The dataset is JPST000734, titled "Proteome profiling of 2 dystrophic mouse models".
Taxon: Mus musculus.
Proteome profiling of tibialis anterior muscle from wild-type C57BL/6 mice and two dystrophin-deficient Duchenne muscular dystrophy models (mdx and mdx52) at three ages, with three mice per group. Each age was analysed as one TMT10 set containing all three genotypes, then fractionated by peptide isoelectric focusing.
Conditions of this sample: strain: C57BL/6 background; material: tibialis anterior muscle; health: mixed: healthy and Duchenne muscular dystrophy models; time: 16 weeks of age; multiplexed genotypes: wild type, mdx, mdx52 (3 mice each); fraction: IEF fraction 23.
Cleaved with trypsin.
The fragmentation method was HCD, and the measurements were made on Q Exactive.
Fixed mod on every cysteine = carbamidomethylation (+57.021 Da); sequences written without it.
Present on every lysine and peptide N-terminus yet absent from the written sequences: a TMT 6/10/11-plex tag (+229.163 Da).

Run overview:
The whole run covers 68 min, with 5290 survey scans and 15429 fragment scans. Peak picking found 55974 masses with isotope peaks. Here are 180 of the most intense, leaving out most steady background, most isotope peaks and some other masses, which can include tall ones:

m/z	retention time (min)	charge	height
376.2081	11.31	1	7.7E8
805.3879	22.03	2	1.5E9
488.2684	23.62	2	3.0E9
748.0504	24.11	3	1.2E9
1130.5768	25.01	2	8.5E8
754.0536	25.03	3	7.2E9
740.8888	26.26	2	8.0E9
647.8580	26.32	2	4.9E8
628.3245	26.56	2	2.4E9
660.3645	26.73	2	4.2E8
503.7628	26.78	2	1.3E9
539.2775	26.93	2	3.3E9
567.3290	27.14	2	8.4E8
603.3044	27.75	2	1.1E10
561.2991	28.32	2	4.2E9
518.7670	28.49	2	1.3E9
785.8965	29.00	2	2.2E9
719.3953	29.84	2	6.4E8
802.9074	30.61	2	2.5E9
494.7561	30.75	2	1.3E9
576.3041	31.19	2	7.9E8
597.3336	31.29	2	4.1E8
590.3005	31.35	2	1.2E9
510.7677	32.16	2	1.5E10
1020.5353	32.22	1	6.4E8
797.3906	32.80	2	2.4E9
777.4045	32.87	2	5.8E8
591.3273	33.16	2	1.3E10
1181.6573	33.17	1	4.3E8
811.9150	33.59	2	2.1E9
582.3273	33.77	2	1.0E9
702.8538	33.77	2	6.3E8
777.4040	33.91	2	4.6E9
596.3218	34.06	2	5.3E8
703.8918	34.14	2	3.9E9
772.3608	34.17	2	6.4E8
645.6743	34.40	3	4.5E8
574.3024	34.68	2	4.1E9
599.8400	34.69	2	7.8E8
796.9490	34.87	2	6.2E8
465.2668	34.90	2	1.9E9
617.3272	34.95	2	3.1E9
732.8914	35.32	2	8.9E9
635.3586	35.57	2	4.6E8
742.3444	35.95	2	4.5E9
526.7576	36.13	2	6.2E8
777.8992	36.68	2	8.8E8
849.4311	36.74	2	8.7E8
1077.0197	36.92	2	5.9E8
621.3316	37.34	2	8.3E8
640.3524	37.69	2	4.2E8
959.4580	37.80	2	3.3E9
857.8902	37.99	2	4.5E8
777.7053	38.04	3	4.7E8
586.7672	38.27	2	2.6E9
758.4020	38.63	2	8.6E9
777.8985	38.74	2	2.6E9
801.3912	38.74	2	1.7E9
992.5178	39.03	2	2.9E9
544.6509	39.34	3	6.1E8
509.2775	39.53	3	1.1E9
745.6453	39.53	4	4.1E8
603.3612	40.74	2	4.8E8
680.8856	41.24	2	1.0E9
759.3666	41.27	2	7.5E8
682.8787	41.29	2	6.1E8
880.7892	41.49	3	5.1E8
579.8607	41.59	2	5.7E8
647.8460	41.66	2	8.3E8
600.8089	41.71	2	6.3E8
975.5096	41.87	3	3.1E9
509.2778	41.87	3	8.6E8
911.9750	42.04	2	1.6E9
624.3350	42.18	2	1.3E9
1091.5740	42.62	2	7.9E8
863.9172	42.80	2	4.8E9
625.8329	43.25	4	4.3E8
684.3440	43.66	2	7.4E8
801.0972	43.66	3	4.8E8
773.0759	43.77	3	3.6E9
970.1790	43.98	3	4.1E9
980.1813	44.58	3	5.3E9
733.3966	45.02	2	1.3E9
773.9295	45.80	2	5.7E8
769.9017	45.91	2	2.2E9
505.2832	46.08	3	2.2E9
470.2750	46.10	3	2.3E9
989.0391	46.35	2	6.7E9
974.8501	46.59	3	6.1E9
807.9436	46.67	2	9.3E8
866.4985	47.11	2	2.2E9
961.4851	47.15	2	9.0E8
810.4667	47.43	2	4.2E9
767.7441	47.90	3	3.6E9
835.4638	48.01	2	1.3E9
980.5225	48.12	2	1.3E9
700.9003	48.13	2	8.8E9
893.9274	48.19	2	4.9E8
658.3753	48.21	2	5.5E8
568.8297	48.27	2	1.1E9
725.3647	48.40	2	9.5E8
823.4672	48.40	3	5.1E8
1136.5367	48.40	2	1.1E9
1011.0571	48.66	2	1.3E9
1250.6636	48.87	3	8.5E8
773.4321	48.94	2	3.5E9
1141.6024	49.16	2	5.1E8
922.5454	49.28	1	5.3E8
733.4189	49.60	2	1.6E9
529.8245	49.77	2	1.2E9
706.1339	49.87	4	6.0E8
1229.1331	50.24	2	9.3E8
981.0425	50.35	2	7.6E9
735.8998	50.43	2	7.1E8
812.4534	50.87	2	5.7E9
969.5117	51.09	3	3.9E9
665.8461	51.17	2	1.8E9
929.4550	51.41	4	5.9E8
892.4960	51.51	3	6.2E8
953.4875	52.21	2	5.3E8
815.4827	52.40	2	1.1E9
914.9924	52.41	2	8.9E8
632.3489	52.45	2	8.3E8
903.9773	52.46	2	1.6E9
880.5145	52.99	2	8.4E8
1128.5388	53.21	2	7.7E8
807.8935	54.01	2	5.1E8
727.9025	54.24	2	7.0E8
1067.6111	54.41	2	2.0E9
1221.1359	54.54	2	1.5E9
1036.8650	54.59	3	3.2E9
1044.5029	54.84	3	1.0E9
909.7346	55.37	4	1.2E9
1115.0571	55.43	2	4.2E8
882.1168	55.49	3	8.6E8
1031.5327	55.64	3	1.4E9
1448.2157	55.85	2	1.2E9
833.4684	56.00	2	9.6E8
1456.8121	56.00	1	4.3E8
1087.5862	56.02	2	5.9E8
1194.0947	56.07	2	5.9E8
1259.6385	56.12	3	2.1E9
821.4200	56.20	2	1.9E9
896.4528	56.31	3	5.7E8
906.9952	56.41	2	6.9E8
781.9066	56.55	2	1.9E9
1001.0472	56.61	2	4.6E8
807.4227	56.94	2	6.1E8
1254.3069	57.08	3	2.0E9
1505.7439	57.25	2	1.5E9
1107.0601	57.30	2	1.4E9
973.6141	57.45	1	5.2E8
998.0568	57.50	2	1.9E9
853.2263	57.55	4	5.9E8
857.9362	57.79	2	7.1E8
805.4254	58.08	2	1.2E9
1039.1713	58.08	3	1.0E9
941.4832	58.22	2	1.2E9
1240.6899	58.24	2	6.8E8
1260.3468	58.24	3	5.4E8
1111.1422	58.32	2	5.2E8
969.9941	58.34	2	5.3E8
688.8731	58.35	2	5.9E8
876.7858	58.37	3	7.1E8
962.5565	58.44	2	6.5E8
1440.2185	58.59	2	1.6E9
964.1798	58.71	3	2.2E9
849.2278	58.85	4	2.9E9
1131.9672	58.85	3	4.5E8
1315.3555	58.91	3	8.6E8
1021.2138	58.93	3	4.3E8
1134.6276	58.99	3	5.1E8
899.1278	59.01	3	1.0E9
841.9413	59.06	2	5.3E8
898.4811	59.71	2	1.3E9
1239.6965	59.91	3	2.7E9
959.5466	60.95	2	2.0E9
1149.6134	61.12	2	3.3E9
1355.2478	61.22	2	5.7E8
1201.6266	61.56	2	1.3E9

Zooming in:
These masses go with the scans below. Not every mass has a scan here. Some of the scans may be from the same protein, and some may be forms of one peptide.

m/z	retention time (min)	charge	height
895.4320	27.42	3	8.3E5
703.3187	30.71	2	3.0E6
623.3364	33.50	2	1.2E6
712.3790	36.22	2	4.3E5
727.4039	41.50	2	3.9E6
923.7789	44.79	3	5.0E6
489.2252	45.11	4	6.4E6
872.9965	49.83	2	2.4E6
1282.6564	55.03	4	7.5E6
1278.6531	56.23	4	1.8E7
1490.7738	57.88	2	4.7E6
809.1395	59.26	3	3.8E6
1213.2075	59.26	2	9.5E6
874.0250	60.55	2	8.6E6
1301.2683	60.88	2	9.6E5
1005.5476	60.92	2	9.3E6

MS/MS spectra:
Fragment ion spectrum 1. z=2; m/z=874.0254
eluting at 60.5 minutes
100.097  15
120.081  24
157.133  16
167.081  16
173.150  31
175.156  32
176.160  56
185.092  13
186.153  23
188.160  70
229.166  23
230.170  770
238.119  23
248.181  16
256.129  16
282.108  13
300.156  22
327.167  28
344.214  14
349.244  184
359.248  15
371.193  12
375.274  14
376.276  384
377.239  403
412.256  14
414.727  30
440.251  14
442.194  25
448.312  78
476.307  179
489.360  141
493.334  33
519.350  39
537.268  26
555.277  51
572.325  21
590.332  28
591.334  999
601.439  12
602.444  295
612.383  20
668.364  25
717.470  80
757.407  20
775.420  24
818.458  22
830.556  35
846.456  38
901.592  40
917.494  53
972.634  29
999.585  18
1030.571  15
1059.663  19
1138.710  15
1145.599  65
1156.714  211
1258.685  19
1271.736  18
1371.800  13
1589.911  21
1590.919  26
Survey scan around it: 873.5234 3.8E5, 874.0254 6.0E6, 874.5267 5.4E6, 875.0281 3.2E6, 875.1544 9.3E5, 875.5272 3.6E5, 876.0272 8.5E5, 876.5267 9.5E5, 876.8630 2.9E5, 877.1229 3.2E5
Peaks accounted for:
y1 376.28
y2 489.36
y3 602.44
y4 717.47
y5 830.56
y6 901.59
y7 972.63
y8 1059.66
y9 1156.71
y10 1271.74
b1 377.24
b2 476.31
b3 591.33
b5 775.42
b6 846.46
b7 917.49
b8 1030.57
b9 1145.60
b10 1258.69
y1-17 359.25
y9-18 1138.71
b5-18 757.41
a1 349.24
a2 448.31
a6 818.46
PS-18 internal 167.08
PS internal 185.09
PSA-18 internal 238.12
PSA internal 256.13
ALD internal 300.16
PSAA internal 327.17
AALD internal 371.19
PSAAL internal 440.25
PSAALD internal 555.28
imm F 120.08
cleaved tag 230.17
Top hit: FVDPSAALDLLK, 0.99
From: Ubiquitin carboxyl-terminal hydrolase 28 (Usp28, Q5I043)

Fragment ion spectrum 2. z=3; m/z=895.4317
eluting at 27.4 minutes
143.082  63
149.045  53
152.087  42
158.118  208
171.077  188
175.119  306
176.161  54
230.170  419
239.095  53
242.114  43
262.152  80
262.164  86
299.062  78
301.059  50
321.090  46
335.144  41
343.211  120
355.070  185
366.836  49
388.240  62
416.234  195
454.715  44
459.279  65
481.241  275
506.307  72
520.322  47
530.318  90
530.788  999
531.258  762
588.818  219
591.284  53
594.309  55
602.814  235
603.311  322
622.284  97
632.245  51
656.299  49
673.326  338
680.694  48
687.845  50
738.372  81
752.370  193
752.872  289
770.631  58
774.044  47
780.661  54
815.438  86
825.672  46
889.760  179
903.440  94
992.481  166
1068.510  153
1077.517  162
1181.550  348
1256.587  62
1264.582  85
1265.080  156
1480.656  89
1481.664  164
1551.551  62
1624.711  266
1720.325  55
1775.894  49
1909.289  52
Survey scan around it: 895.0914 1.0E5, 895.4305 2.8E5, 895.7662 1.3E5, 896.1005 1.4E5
Peaks accounted for: no ion series assigned
Top hit: none found

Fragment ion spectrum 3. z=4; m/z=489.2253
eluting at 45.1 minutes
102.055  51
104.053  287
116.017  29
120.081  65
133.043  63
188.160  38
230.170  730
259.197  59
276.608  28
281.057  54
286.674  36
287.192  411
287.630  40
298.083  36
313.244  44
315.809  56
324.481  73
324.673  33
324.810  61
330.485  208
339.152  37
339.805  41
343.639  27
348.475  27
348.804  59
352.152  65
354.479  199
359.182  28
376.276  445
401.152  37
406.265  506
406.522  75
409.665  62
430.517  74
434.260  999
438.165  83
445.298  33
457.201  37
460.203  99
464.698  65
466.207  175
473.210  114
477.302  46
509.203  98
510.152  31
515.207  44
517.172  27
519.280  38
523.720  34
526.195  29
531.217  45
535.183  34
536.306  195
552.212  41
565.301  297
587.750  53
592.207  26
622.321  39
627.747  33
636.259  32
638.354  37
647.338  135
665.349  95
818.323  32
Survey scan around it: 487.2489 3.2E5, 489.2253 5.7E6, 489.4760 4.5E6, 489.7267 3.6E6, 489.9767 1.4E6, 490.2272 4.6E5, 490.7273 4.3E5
Peaks accounted for:
y1 376.28
y2 536.31
y3(2+) 352.15
y4 818.32
y4(2+) 409.67
y5(2+) 466.21
y6(2+) 523.72
y8(2+) 587.75
b1 287.19
b2 434.26
b3 565.30
y2-17 519.28
y3-17(2+) 343.64
y4-17(2+) 401.15
y5-18(2+) 457.20
y6-17(2+) 515.21
y9-17(2+) 636.26
a1 259.20
a2 406.27
imm M 104.05
imm F 120.08
imm C(cam) 133.04
cleaved tag 230.17
Top hit: GFMTNGADIDECK and a calcium ion in place of two protons (+37.947 Da), position not fixed by the fragments, 0.90
From: Fibrillin-1 (Fbn1, Q61554)

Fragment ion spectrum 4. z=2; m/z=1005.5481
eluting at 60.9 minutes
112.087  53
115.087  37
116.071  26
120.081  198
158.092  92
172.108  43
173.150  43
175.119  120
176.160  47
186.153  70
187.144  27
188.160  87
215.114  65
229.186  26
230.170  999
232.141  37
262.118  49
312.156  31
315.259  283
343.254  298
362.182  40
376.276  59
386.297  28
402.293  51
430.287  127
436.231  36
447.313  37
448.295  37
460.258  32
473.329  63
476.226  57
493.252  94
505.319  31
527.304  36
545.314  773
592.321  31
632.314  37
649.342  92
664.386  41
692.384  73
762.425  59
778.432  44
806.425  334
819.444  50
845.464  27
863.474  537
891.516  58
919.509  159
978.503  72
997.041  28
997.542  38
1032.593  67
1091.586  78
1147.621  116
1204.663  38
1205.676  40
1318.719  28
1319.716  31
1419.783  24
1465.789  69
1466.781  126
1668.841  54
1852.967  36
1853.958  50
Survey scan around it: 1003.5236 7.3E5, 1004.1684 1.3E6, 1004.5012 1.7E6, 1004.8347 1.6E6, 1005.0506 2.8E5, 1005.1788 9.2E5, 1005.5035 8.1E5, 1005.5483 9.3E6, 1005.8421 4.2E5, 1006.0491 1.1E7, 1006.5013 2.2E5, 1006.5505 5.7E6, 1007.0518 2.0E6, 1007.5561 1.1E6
Peaks accounted for:
y1 175.12
y2 232.14
y4 436.23
y5 493.25
y6 592.32
y7 649.34
y8 762.43
y9 863.47
y10 978.50
y11 1091.59
y12 1204.66
y13 1318.72
y14 1465.79
b1 343.25
b2 430.29
b3 545.31
b4 692.38
b5 806.43
b6 919.51
b7 1032.59
b8 1147.62
y1-17 158.09
y2-17 215.11
y3-17 362.18
y5-17 476.23
y7-17 632.31
y9-18 845.46
b3-18 527.30
a1 315.26
a2 402.29
a4 664.39
a5 778.43
a6 891.52
precursor-17(2+) 997.04
FN internal 262.12
imm R-17 112.09
imm F 120.08
cleaved tag 230.17
precursor-17(2+) isotope 997.54
y12 isotope 1205.68
y13 isotope 1319.72
Top hit: LSDFNIIDTLGVGGFGR, 0.99
From: cGMP-dependent protein kinase 1 (Prkg1, P0C605)

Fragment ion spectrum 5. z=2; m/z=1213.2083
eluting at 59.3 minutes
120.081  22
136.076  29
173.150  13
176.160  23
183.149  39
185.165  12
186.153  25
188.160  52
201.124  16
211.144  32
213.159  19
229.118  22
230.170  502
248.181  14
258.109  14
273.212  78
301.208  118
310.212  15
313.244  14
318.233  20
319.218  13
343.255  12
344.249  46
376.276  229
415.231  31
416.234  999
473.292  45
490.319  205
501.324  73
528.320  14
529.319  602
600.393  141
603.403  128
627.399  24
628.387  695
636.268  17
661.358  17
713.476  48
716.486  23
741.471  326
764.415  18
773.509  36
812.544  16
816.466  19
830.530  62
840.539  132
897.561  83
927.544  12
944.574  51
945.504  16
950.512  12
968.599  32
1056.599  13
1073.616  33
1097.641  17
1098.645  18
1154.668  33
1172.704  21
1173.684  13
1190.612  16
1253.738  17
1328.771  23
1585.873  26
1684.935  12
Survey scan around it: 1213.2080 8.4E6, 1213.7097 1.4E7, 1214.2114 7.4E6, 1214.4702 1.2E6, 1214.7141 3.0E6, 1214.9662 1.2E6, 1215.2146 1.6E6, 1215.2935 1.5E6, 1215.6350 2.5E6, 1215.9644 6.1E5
Peaks accounted for:
y1 376.28
y2 490.32
y3 603.40
y4 716.49
y5 773.51
y6 830.53
y7 944.57
y8 1073.62
y11 1328.77
y14 1585.87
y15 1684.94
b1 301.21
b2 416.23
b3 529.32
b4 628.39
b5 741.47
b6 840.54
b7 897.56
b8 968.60
b9 1097.64
b10 1154.67
b11 1253.74
y2-17 473.29
y7-17 927.54
y8-17 1056.60
a1 273.21
a3 501.32
a4 600.39
a5 713.48
a6 812.54
LV-28 internal 185.17
DL-28 internal 201.12
LV internal 213.16
DL internal 229.12
GAE internal 258.11
cleaved tag 230.17
b9 isotope 1098.65
Top hit: ADLVIVGAEGVVENGGIINK, 0.99
From: Translation initiation factor eIF2B subunit alpha (Eif2b1, Q99LC8)

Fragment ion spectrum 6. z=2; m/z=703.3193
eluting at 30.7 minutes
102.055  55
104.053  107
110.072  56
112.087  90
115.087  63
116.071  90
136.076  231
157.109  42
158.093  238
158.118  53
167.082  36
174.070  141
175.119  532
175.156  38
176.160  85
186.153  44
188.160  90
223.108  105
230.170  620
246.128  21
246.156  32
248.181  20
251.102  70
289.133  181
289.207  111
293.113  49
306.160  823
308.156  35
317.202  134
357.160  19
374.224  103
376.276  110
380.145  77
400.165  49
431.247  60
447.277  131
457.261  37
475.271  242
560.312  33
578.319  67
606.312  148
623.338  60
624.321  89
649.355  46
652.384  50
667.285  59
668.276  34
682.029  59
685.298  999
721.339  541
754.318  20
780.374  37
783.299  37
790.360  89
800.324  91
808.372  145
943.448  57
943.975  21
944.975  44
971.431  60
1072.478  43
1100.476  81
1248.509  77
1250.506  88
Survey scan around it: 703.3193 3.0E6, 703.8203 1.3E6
Peaks accounted for:
y1 175.12
y2 306.16
y5 685.30
y6 800.32
b1 317.20
b2 374.22
b3 475.27
b4 606.31
b5 721.34
b6 808.37
b7 971.43
b8 1100.48
y1-18 157.11
y1-17 158.09
y2-17 289.13
y5-18 667.29
y5-17 668.28
y6-17 783.30
b3-18 457.26
b6-18 790.36
a1 289.21
a3 447.28
a4 578.32
a6 780.37
a8 1072.48
SY-28 internal 223.11
SY internal 251.10
YE internal 293.11
SYE internal 380.15
imm E 102.06
imm M 104.05
imm R-17 112.09
imm Y 136.08
cleaved tag 230.17
Top hit: SGTMN(+0.98)SYEMR, 0.99
From: Calpain-2 catalytic subunit (Capn2, O08529)

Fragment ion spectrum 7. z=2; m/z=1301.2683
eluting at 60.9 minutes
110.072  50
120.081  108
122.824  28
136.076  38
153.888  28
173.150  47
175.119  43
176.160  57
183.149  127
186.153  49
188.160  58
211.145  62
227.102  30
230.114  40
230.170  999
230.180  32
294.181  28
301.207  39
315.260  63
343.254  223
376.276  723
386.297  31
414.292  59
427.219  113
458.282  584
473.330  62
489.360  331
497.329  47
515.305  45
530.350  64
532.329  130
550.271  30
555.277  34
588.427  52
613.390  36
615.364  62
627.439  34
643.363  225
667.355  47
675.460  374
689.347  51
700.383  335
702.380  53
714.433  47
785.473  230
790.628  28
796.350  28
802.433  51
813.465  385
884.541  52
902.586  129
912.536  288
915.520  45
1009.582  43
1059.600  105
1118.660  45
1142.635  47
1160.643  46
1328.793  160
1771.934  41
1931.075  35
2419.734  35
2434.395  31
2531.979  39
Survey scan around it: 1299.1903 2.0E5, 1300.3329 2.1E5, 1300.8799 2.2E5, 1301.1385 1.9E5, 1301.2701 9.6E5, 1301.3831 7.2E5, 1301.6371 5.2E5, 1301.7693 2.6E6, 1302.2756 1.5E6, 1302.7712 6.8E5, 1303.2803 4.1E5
Peaks accounted for:
y1 376.28
y2 489.36
y3 588.43
y4 675.46
y6 902.59
y8 1118.66
y10 1328.79
b1 343.25
b2 458.28
b3 515.31
b4 643.36
b5 700.38
b6 813.47
b7 912.54
b8 1059.60
b9 1160.64
b9-18 1142.64
a1 315.26
a4 615.36
a6 785.47
a7 884.54
LP-28 internal 183.15
LP internal 211.15
PLTD internal 427.22
PLTDQ internal 555.28
imm F 120.08
cleaved tag 230.17
Top hit: LN(+0.98)GQGLVFTLPLTDQVSVIK, 0.99
From: Splicing factor 3A subunit 1 (Sf3a1, Q8K4Z5)

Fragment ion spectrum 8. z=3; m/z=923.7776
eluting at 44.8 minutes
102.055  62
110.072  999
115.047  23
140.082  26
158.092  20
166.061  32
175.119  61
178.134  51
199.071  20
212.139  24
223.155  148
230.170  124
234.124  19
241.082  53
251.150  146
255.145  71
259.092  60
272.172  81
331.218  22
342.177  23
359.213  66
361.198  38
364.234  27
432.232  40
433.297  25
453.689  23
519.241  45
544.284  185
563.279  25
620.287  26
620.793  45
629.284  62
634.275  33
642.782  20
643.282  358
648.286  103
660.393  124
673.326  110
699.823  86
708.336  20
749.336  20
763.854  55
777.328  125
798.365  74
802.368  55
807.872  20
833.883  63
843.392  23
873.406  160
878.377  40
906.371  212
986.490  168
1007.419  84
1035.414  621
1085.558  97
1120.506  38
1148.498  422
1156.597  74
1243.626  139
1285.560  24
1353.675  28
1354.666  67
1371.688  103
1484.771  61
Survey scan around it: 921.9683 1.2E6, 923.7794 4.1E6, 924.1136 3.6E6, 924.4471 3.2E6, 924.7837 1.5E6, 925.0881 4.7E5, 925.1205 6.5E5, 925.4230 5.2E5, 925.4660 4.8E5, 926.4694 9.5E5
Peaks accounted for:
y1 175.12
y2 272.17
y5 544.28
y6 673.33
y7 802.37
y8 873.41
y9 986.49
y10 1085.56
y11 1156.60
y12 1243.63
y13 1371.69
y14 1484.77
b1 359.21
b2 519.24
b3 648.29
b4 777.33
b5 906.37
b6 1035.41
b7 1148.50
b8 1285.56
b8(2+) 643.28
b9(2+) 699.82
b10(2+) 763.85
y1-17 158.09
y2-17 255.15
y3-17 342.18
y13-18 1353.68
y13-17 1354.67
b8-18(2+) 634.28
b11-18(2+) 798.37
b12-18(2+) 833.88
a1 331.22
a3 620.29
a4 749.34
a5 878.38
a6 1007.42
a7 1120.51
IH-28 internal 223.16
EE-18 internal 241.08
IH internal 251.15
EE internal 259.09
IHI internal 364.23
imm E 102.06
imm H 110.07
cleaved tag 230.17
Top hit: ECEEEEIHIQSAVLAEEGQSPR, 0.99
From: Utrophin (Utrn, E9Q6R7)

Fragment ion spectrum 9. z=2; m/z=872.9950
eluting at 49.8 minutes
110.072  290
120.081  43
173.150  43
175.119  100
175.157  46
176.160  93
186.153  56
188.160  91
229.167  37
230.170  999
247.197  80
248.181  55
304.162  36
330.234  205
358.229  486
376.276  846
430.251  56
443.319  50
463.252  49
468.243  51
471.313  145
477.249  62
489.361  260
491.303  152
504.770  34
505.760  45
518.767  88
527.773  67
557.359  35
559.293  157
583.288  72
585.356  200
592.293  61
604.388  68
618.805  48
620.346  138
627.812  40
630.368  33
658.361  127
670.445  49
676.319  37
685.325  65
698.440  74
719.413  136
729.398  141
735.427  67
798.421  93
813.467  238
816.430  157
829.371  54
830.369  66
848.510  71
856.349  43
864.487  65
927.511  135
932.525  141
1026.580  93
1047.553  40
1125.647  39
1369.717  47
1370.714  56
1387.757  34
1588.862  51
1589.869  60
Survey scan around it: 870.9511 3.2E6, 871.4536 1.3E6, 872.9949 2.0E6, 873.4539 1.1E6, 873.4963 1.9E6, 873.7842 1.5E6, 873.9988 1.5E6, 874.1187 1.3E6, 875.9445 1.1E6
Peaks accounted for:
y1 376.28
y2 491.30
y3 620.35
y4 719.41
y6 932.53
y7 1047.55
y10 1387.76
b1 358.23
b2 471.31
b3 585.36
b4 698.44
b5 813.47
b6 927.51
b7 1026.58
b8 1125.65
b10 1369.72
a1 330.23
a2 443.32
a3 557.36
a4 670.45
precursor-17(2+) 864.49
cleaved tag 230.17
b10 isotope 1370.71
Top hit: QLNLDNVVEDK, 0.99
From: Origin recognition complex subunit 4 (Orc4, O88708)

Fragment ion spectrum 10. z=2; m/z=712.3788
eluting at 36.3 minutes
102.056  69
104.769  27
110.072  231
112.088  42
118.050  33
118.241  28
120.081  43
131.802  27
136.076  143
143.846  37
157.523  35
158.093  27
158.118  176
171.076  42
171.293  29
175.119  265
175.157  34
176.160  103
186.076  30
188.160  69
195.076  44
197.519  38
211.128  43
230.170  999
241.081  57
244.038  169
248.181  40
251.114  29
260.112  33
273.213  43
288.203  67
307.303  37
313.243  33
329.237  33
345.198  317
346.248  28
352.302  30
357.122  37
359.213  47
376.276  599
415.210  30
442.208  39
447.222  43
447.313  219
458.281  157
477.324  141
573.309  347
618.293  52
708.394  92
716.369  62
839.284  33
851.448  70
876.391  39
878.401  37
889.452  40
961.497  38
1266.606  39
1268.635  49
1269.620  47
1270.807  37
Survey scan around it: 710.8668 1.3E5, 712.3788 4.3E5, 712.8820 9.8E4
Peaks accounted for:
y1 376.28
y2 477.32
y4 708.39
y5 851.45
b1 345.20
b2 458.28
b3 573.31
b4 716.37
b5 876.39
cleaved tag 230.17
Top hit: DLDE(+14.02)CATK, 0.90
From: Fibrillin-1 (Fbn1, Q61554)

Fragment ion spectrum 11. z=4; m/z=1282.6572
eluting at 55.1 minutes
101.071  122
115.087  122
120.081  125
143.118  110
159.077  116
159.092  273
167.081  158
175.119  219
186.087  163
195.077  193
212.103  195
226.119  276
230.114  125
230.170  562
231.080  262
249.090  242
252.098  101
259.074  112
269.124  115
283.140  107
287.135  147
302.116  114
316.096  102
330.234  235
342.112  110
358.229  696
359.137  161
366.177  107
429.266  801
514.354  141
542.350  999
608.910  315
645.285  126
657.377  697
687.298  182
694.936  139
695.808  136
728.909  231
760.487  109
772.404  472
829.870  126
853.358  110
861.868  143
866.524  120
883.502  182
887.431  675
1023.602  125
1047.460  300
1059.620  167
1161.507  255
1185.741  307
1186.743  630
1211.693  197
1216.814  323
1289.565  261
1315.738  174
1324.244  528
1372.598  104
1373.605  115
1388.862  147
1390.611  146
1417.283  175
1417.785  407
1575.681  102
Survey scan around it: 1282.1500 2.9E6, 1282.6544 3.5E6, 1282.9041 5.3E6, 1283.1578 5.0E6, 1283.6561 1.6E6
Peaks accounted for:
y1 175.12
y4 760.49
y6 1216.81
y6(2+) 608.91
y8 1388.86
y8(2+) 694.94
y11(2+) 866.52
y14(2+) 1023.60
y18(2+) 1211.69
y20(2+) 1324.24
y21(2+) 1417.28
b1 358.23
b2 429.27
b3 542.35
b4 657.38
b5 772.40
b6 887.43
b7 1047.46
b8 1161.51
b9 1289.57
b10 1390.61
b12 1575.68
y2-17 287.14
y20-17(2+) 1315.74
b10-18 1372.60
a1 330.23
a3 514.35
TG internal 159.08
GQ internal 186.09
QT-18 internal 212.10
PQ internal 226.12
QT internal 230.11
M(+15.99)T-18 internal 231.08
M(+15.99)T internal 249.09
PQG internal 283.14
DW internal 302.12
imm Q 101.07
imm F 120.08
imm W 159.09
cleaved tag 230.17
b10-18 isotope 1373.61
y21(2+) isotope 1417.79
Top hit: QAIDDDCNQTGQM(+15.99)TAGLLDWPQGTFASQVTLEGDKVKVER with an M+2 precursor, 0.95
From: Electron transfer flavoprotein subunit beta (Etfb, Q9DCW4)

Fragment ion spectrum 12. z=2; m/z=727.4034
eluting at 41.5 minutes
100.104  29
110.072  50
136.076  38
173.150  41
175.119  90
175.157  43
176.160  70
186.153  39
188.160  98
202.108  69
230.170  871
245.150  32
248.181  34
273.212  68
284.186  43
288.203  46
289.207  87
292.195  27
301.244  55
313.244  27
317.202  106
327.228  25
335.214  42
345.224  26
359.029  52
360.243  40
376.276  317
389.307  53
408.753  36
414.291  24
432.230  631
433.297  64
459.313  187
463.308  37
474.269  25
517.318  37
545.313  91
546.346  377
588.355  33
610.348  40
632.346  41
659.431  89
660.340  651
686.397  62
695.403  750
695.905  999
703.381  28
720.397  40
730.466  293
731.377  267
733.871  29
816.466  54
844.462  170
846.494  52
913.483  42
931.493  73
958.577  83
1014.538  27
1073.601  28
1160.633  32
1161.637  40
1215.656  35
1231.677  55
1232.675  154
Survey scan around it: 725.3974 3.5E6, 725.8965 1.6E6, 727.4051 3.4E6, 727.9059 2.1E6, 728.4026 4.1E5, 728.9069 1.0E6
Peaks accounted for:
y1 376.28
y3 610.35
b1 317.20
b2 432.23
b3 545.31
b4 660.34
b5 731.38
b6 844.46
b7 931.49
y2-64 459.31
y3-64 546.35
y4-64 659.43
y5-64 730.47
y7-64 958.58
y8-64 1073.60
b7-18 913.48
b8-64 1014.54
a1 289.21
a3 517.32
a4 632.35
a5 703.38
a6 816.47
precursor-64(2+) 695.40
cleaved tag 230.17
precursor-64(2+) isotope 695.91
Top hit: SDLDAISM(+15.99)K, 0.99
From: Microtubule-actin cross-linking factor 1, isoforms 1/2/3/4 (Macf1, Q9QXZ0)

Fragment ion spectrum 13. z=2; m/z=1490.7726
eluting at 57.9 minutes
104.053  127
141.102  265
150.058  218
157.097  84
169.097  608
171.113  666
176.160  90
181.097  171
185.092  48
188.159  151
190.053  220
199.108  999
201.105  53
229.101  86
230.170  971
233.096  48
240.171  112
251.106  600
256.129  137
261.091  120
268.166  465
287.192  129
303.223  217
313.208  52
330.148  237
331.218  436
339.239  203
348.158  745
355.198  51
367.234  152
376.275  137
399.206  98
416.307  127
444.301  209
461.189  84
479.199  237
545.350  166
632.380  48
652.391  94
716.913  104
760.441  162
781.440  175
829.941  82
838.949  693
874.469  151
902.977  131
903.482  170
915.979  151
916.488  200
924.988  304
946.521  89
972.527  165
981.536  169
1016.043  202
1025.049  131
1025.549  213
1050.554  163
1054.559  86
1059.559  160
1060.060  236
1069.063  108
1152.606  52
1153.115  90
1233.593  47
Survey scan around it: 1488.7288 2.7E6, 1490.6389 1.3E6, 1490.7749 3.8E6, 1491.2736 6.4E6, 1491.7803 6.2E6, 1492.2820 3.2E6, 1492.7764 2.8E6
Peaks accounted for:
y1 150.06
y2 251.11
y3 348.16
y4 479.20
b1 331.22
b2 444.30
b3 545.35
b4 632.38
b5 760.44
b6 946.52
b11(2+) 874.47
b12(2+) 924.99
b13(2+) 981.54
b14(2+) 1025.05
b17(2+) 1152.61
y2-18 233.10
y3-18 330.15
y4-18 461.19
b12-18(2+) 915.98
b13-18(2+) 972.53
b14-18(2+) 1016.04
b15-18(2+) 1059.56
b15-17(2+) 1060.06
a1 303.22
a2 416.31
PA-28 internal 141.10
SP-28 internal 157.10
PA internal 169.10
AV internal 171.11
PT-18 internal 181.10
SP internal 185.09
PT internal 199.11
MP-28 internal 201.11
MP internal 229.10
SPA internal 256.13
PAV internal 268.17
SPAV internal 355.20
PAVV internal 367.23
imm M 104.05
cleaved tag 230.17
b12-18(2+) isotope 916.49
b14(2+) isotope 1025.55
b17(2+) isotope 1153.12
Top hit: TITSQWKEEDATLSSPAVVMPTM, 0.99
From: Methylmalonate-semialdehyde/malonate-semialdehyde dehydrogenase [acylating], mitochondrial (Aldh6a1, Q9EQ20)

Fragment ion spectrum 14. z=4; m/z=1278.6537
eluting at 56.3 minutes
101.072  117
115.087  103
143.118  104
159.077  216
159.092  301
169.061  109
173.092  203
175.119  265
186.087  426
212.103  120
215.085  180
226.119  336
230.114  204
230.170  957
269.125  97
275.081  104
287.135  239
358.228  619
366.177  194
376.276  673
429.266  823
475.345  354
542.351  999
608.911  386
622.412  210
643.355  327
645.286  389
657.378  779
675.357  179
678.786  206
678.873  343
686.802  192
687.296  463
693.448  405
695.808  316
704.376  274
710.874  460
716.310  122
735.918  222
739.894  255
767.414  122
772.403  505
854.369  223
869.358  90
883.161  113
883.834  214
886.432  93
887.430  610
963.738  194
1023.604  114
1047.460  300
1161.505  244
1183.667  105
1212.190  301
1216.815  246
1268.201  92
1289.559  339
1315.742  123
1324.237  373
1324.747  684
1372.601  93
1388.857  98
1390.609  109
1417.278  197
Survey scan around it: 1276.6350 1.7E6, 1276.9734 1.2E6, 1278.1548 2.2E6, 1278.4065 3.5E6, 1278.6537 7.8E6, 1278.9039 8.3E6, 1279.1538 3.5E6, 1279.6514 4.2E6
Peaks accounted for:
y1 175.12
y6 1216.82
y6(2+) 608.91
y8 1388.86
y14(2+) 1023.60
y20(2+) 1324.24
y20(3+) 883.16
y21(2+) 1417.28
b1 358.23
b2 429.27
b3 542.35
b4 657.38
b5 772.40
b6 887.43
b7 1047.46
b8 1161.51
b9 1289.56
b10 1390.61
y2-17 287.14
y20-17(2+) 1315.74
b10-18 1372.60
TG internal 159.08
TA internal 173.09
GQ internal 186.09
QT-18 internal 212.10
PQ internal 226.12
QT internal 230.11
CN internal 275.08
imm Q 101.07
imm W 159.09
cleaved tag 230.17
y20(2+) isotope 1324.75
Top hit: QAIDDDCNQTGQMTAGLLDWPQGTFASQVTLEGDKVKVER with an M+2 precursor, 0.85
From: Electron transfer flavoprotein subunit beta (Etfb, Q9DCW4)

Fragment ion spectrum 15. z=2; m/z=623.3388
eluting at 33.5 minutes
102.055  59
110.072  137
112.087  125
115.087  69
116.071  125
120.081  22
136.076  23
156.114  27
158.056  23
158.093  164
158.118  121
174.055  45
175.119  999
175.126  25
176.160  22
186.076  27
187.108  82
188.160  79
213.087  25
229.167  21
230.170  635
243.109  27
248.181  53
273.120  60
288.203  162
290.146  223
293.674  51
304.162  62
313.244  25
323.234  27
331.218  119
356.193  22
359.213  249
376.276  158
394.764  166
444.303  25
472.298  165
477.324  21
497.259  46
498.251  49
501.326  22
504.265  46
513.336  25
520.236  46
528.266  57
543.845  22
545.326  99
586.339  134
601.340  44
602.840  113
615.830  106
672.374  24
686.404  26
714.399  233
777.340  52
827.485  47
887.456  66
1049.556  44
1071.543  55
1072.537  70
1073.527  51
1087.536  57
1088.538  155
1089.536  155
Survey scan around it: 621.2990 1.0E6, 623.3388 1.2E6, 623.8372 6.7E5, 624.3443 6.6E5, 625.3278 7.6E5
Peaks accounted for:
y1 175.12
y2 290.15
y7 887.46
b1 359.21
b2 472.30
b3 586.34
b4 714.40
b5 827.49
b7 1071.54
y1-17 158.09
y2-17 273.12
a1 331.22
a2 444.30
a4 686.40
NQ internal 243.11
LNQ internal 356.19
imm E 102.06
imm R-17 112.09
cleaved tag 230.17
Top hit: ELNQLEDR, 0.99
From: Fibrillin-1 (Fbn1, Q61554)

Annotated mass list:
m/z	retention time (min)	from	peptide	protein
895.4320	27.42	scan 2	no label	-
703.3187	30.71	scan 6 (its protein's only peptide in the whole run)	SGTMN(+0.98)SYEMR	Capn2 (rests on one peptide)
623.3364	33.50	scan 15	ELNQLEDR	Fbn1
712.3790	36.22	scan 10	DLDE(+14.02)CATK	Fbn1
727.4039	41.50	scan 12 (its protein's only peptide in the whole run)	SDLDAISM(+15.99)K	Macf1 (rests on one peptide)
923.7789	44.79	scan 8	ECEEEEIHIQSAVLAEEGQSPR	Utrn
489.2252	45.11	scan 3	GFMTNGADIDECK with a calcium ion in place of two protons (+37.947 Da) (unlocalised)	Fbn1
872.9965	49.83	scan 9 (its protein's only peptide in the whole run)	QLNLDNVVEDK	Orc4 (rests on one peptide)
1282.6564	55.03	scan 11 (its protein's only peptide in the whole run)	QAIDDDCNQTGQM(+15.99)TAGLLDWPQGTFASQVTLEGDKVKVER with an M+2 precursor	Etfb (rests on one peptide)
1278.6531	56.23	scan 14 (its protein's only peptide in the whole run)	QAIDDDCNQTGQMTAGLLDWPQGTFASQVTLEGDKVKVER with an M+2 precursor	Etfb (rests on one peptide)
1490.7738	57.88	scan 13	TITSQWKEEDATLSSPAVVMPTM	Aldh6a1
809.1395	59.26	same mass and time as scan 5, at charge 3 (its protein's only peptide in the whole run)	ADLVIVGAEGVVENGGIINK	Eif2b1 (rests on one peptide)
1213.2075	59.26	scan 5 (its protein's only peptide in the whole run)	ADLVIVGAEGVVENGGIINK	Eif2b1 (rests on one peptide)
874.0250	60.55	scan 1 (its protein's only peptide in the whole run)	FVDPSAALDLLK	Usp28 (rests on one peptide)
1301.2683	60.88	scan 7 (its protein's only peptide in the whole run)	LN(+0.98)GQGLVFTLPLTDQVSVIK	Sf3a1 (rests on one peptide)
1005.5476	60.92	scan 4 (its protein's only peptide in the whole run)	LSDFNIIDTLGVGGFGR	Prkg1 (rests on one peptide)

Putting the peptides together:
- Scans 3, 10 and 15: 3 peptides of Fibrillin-1 (Fbn1, Q61554). These scans cover residues 2397-2409, 2487-2494 and 2843-2850 of its 2873 residues.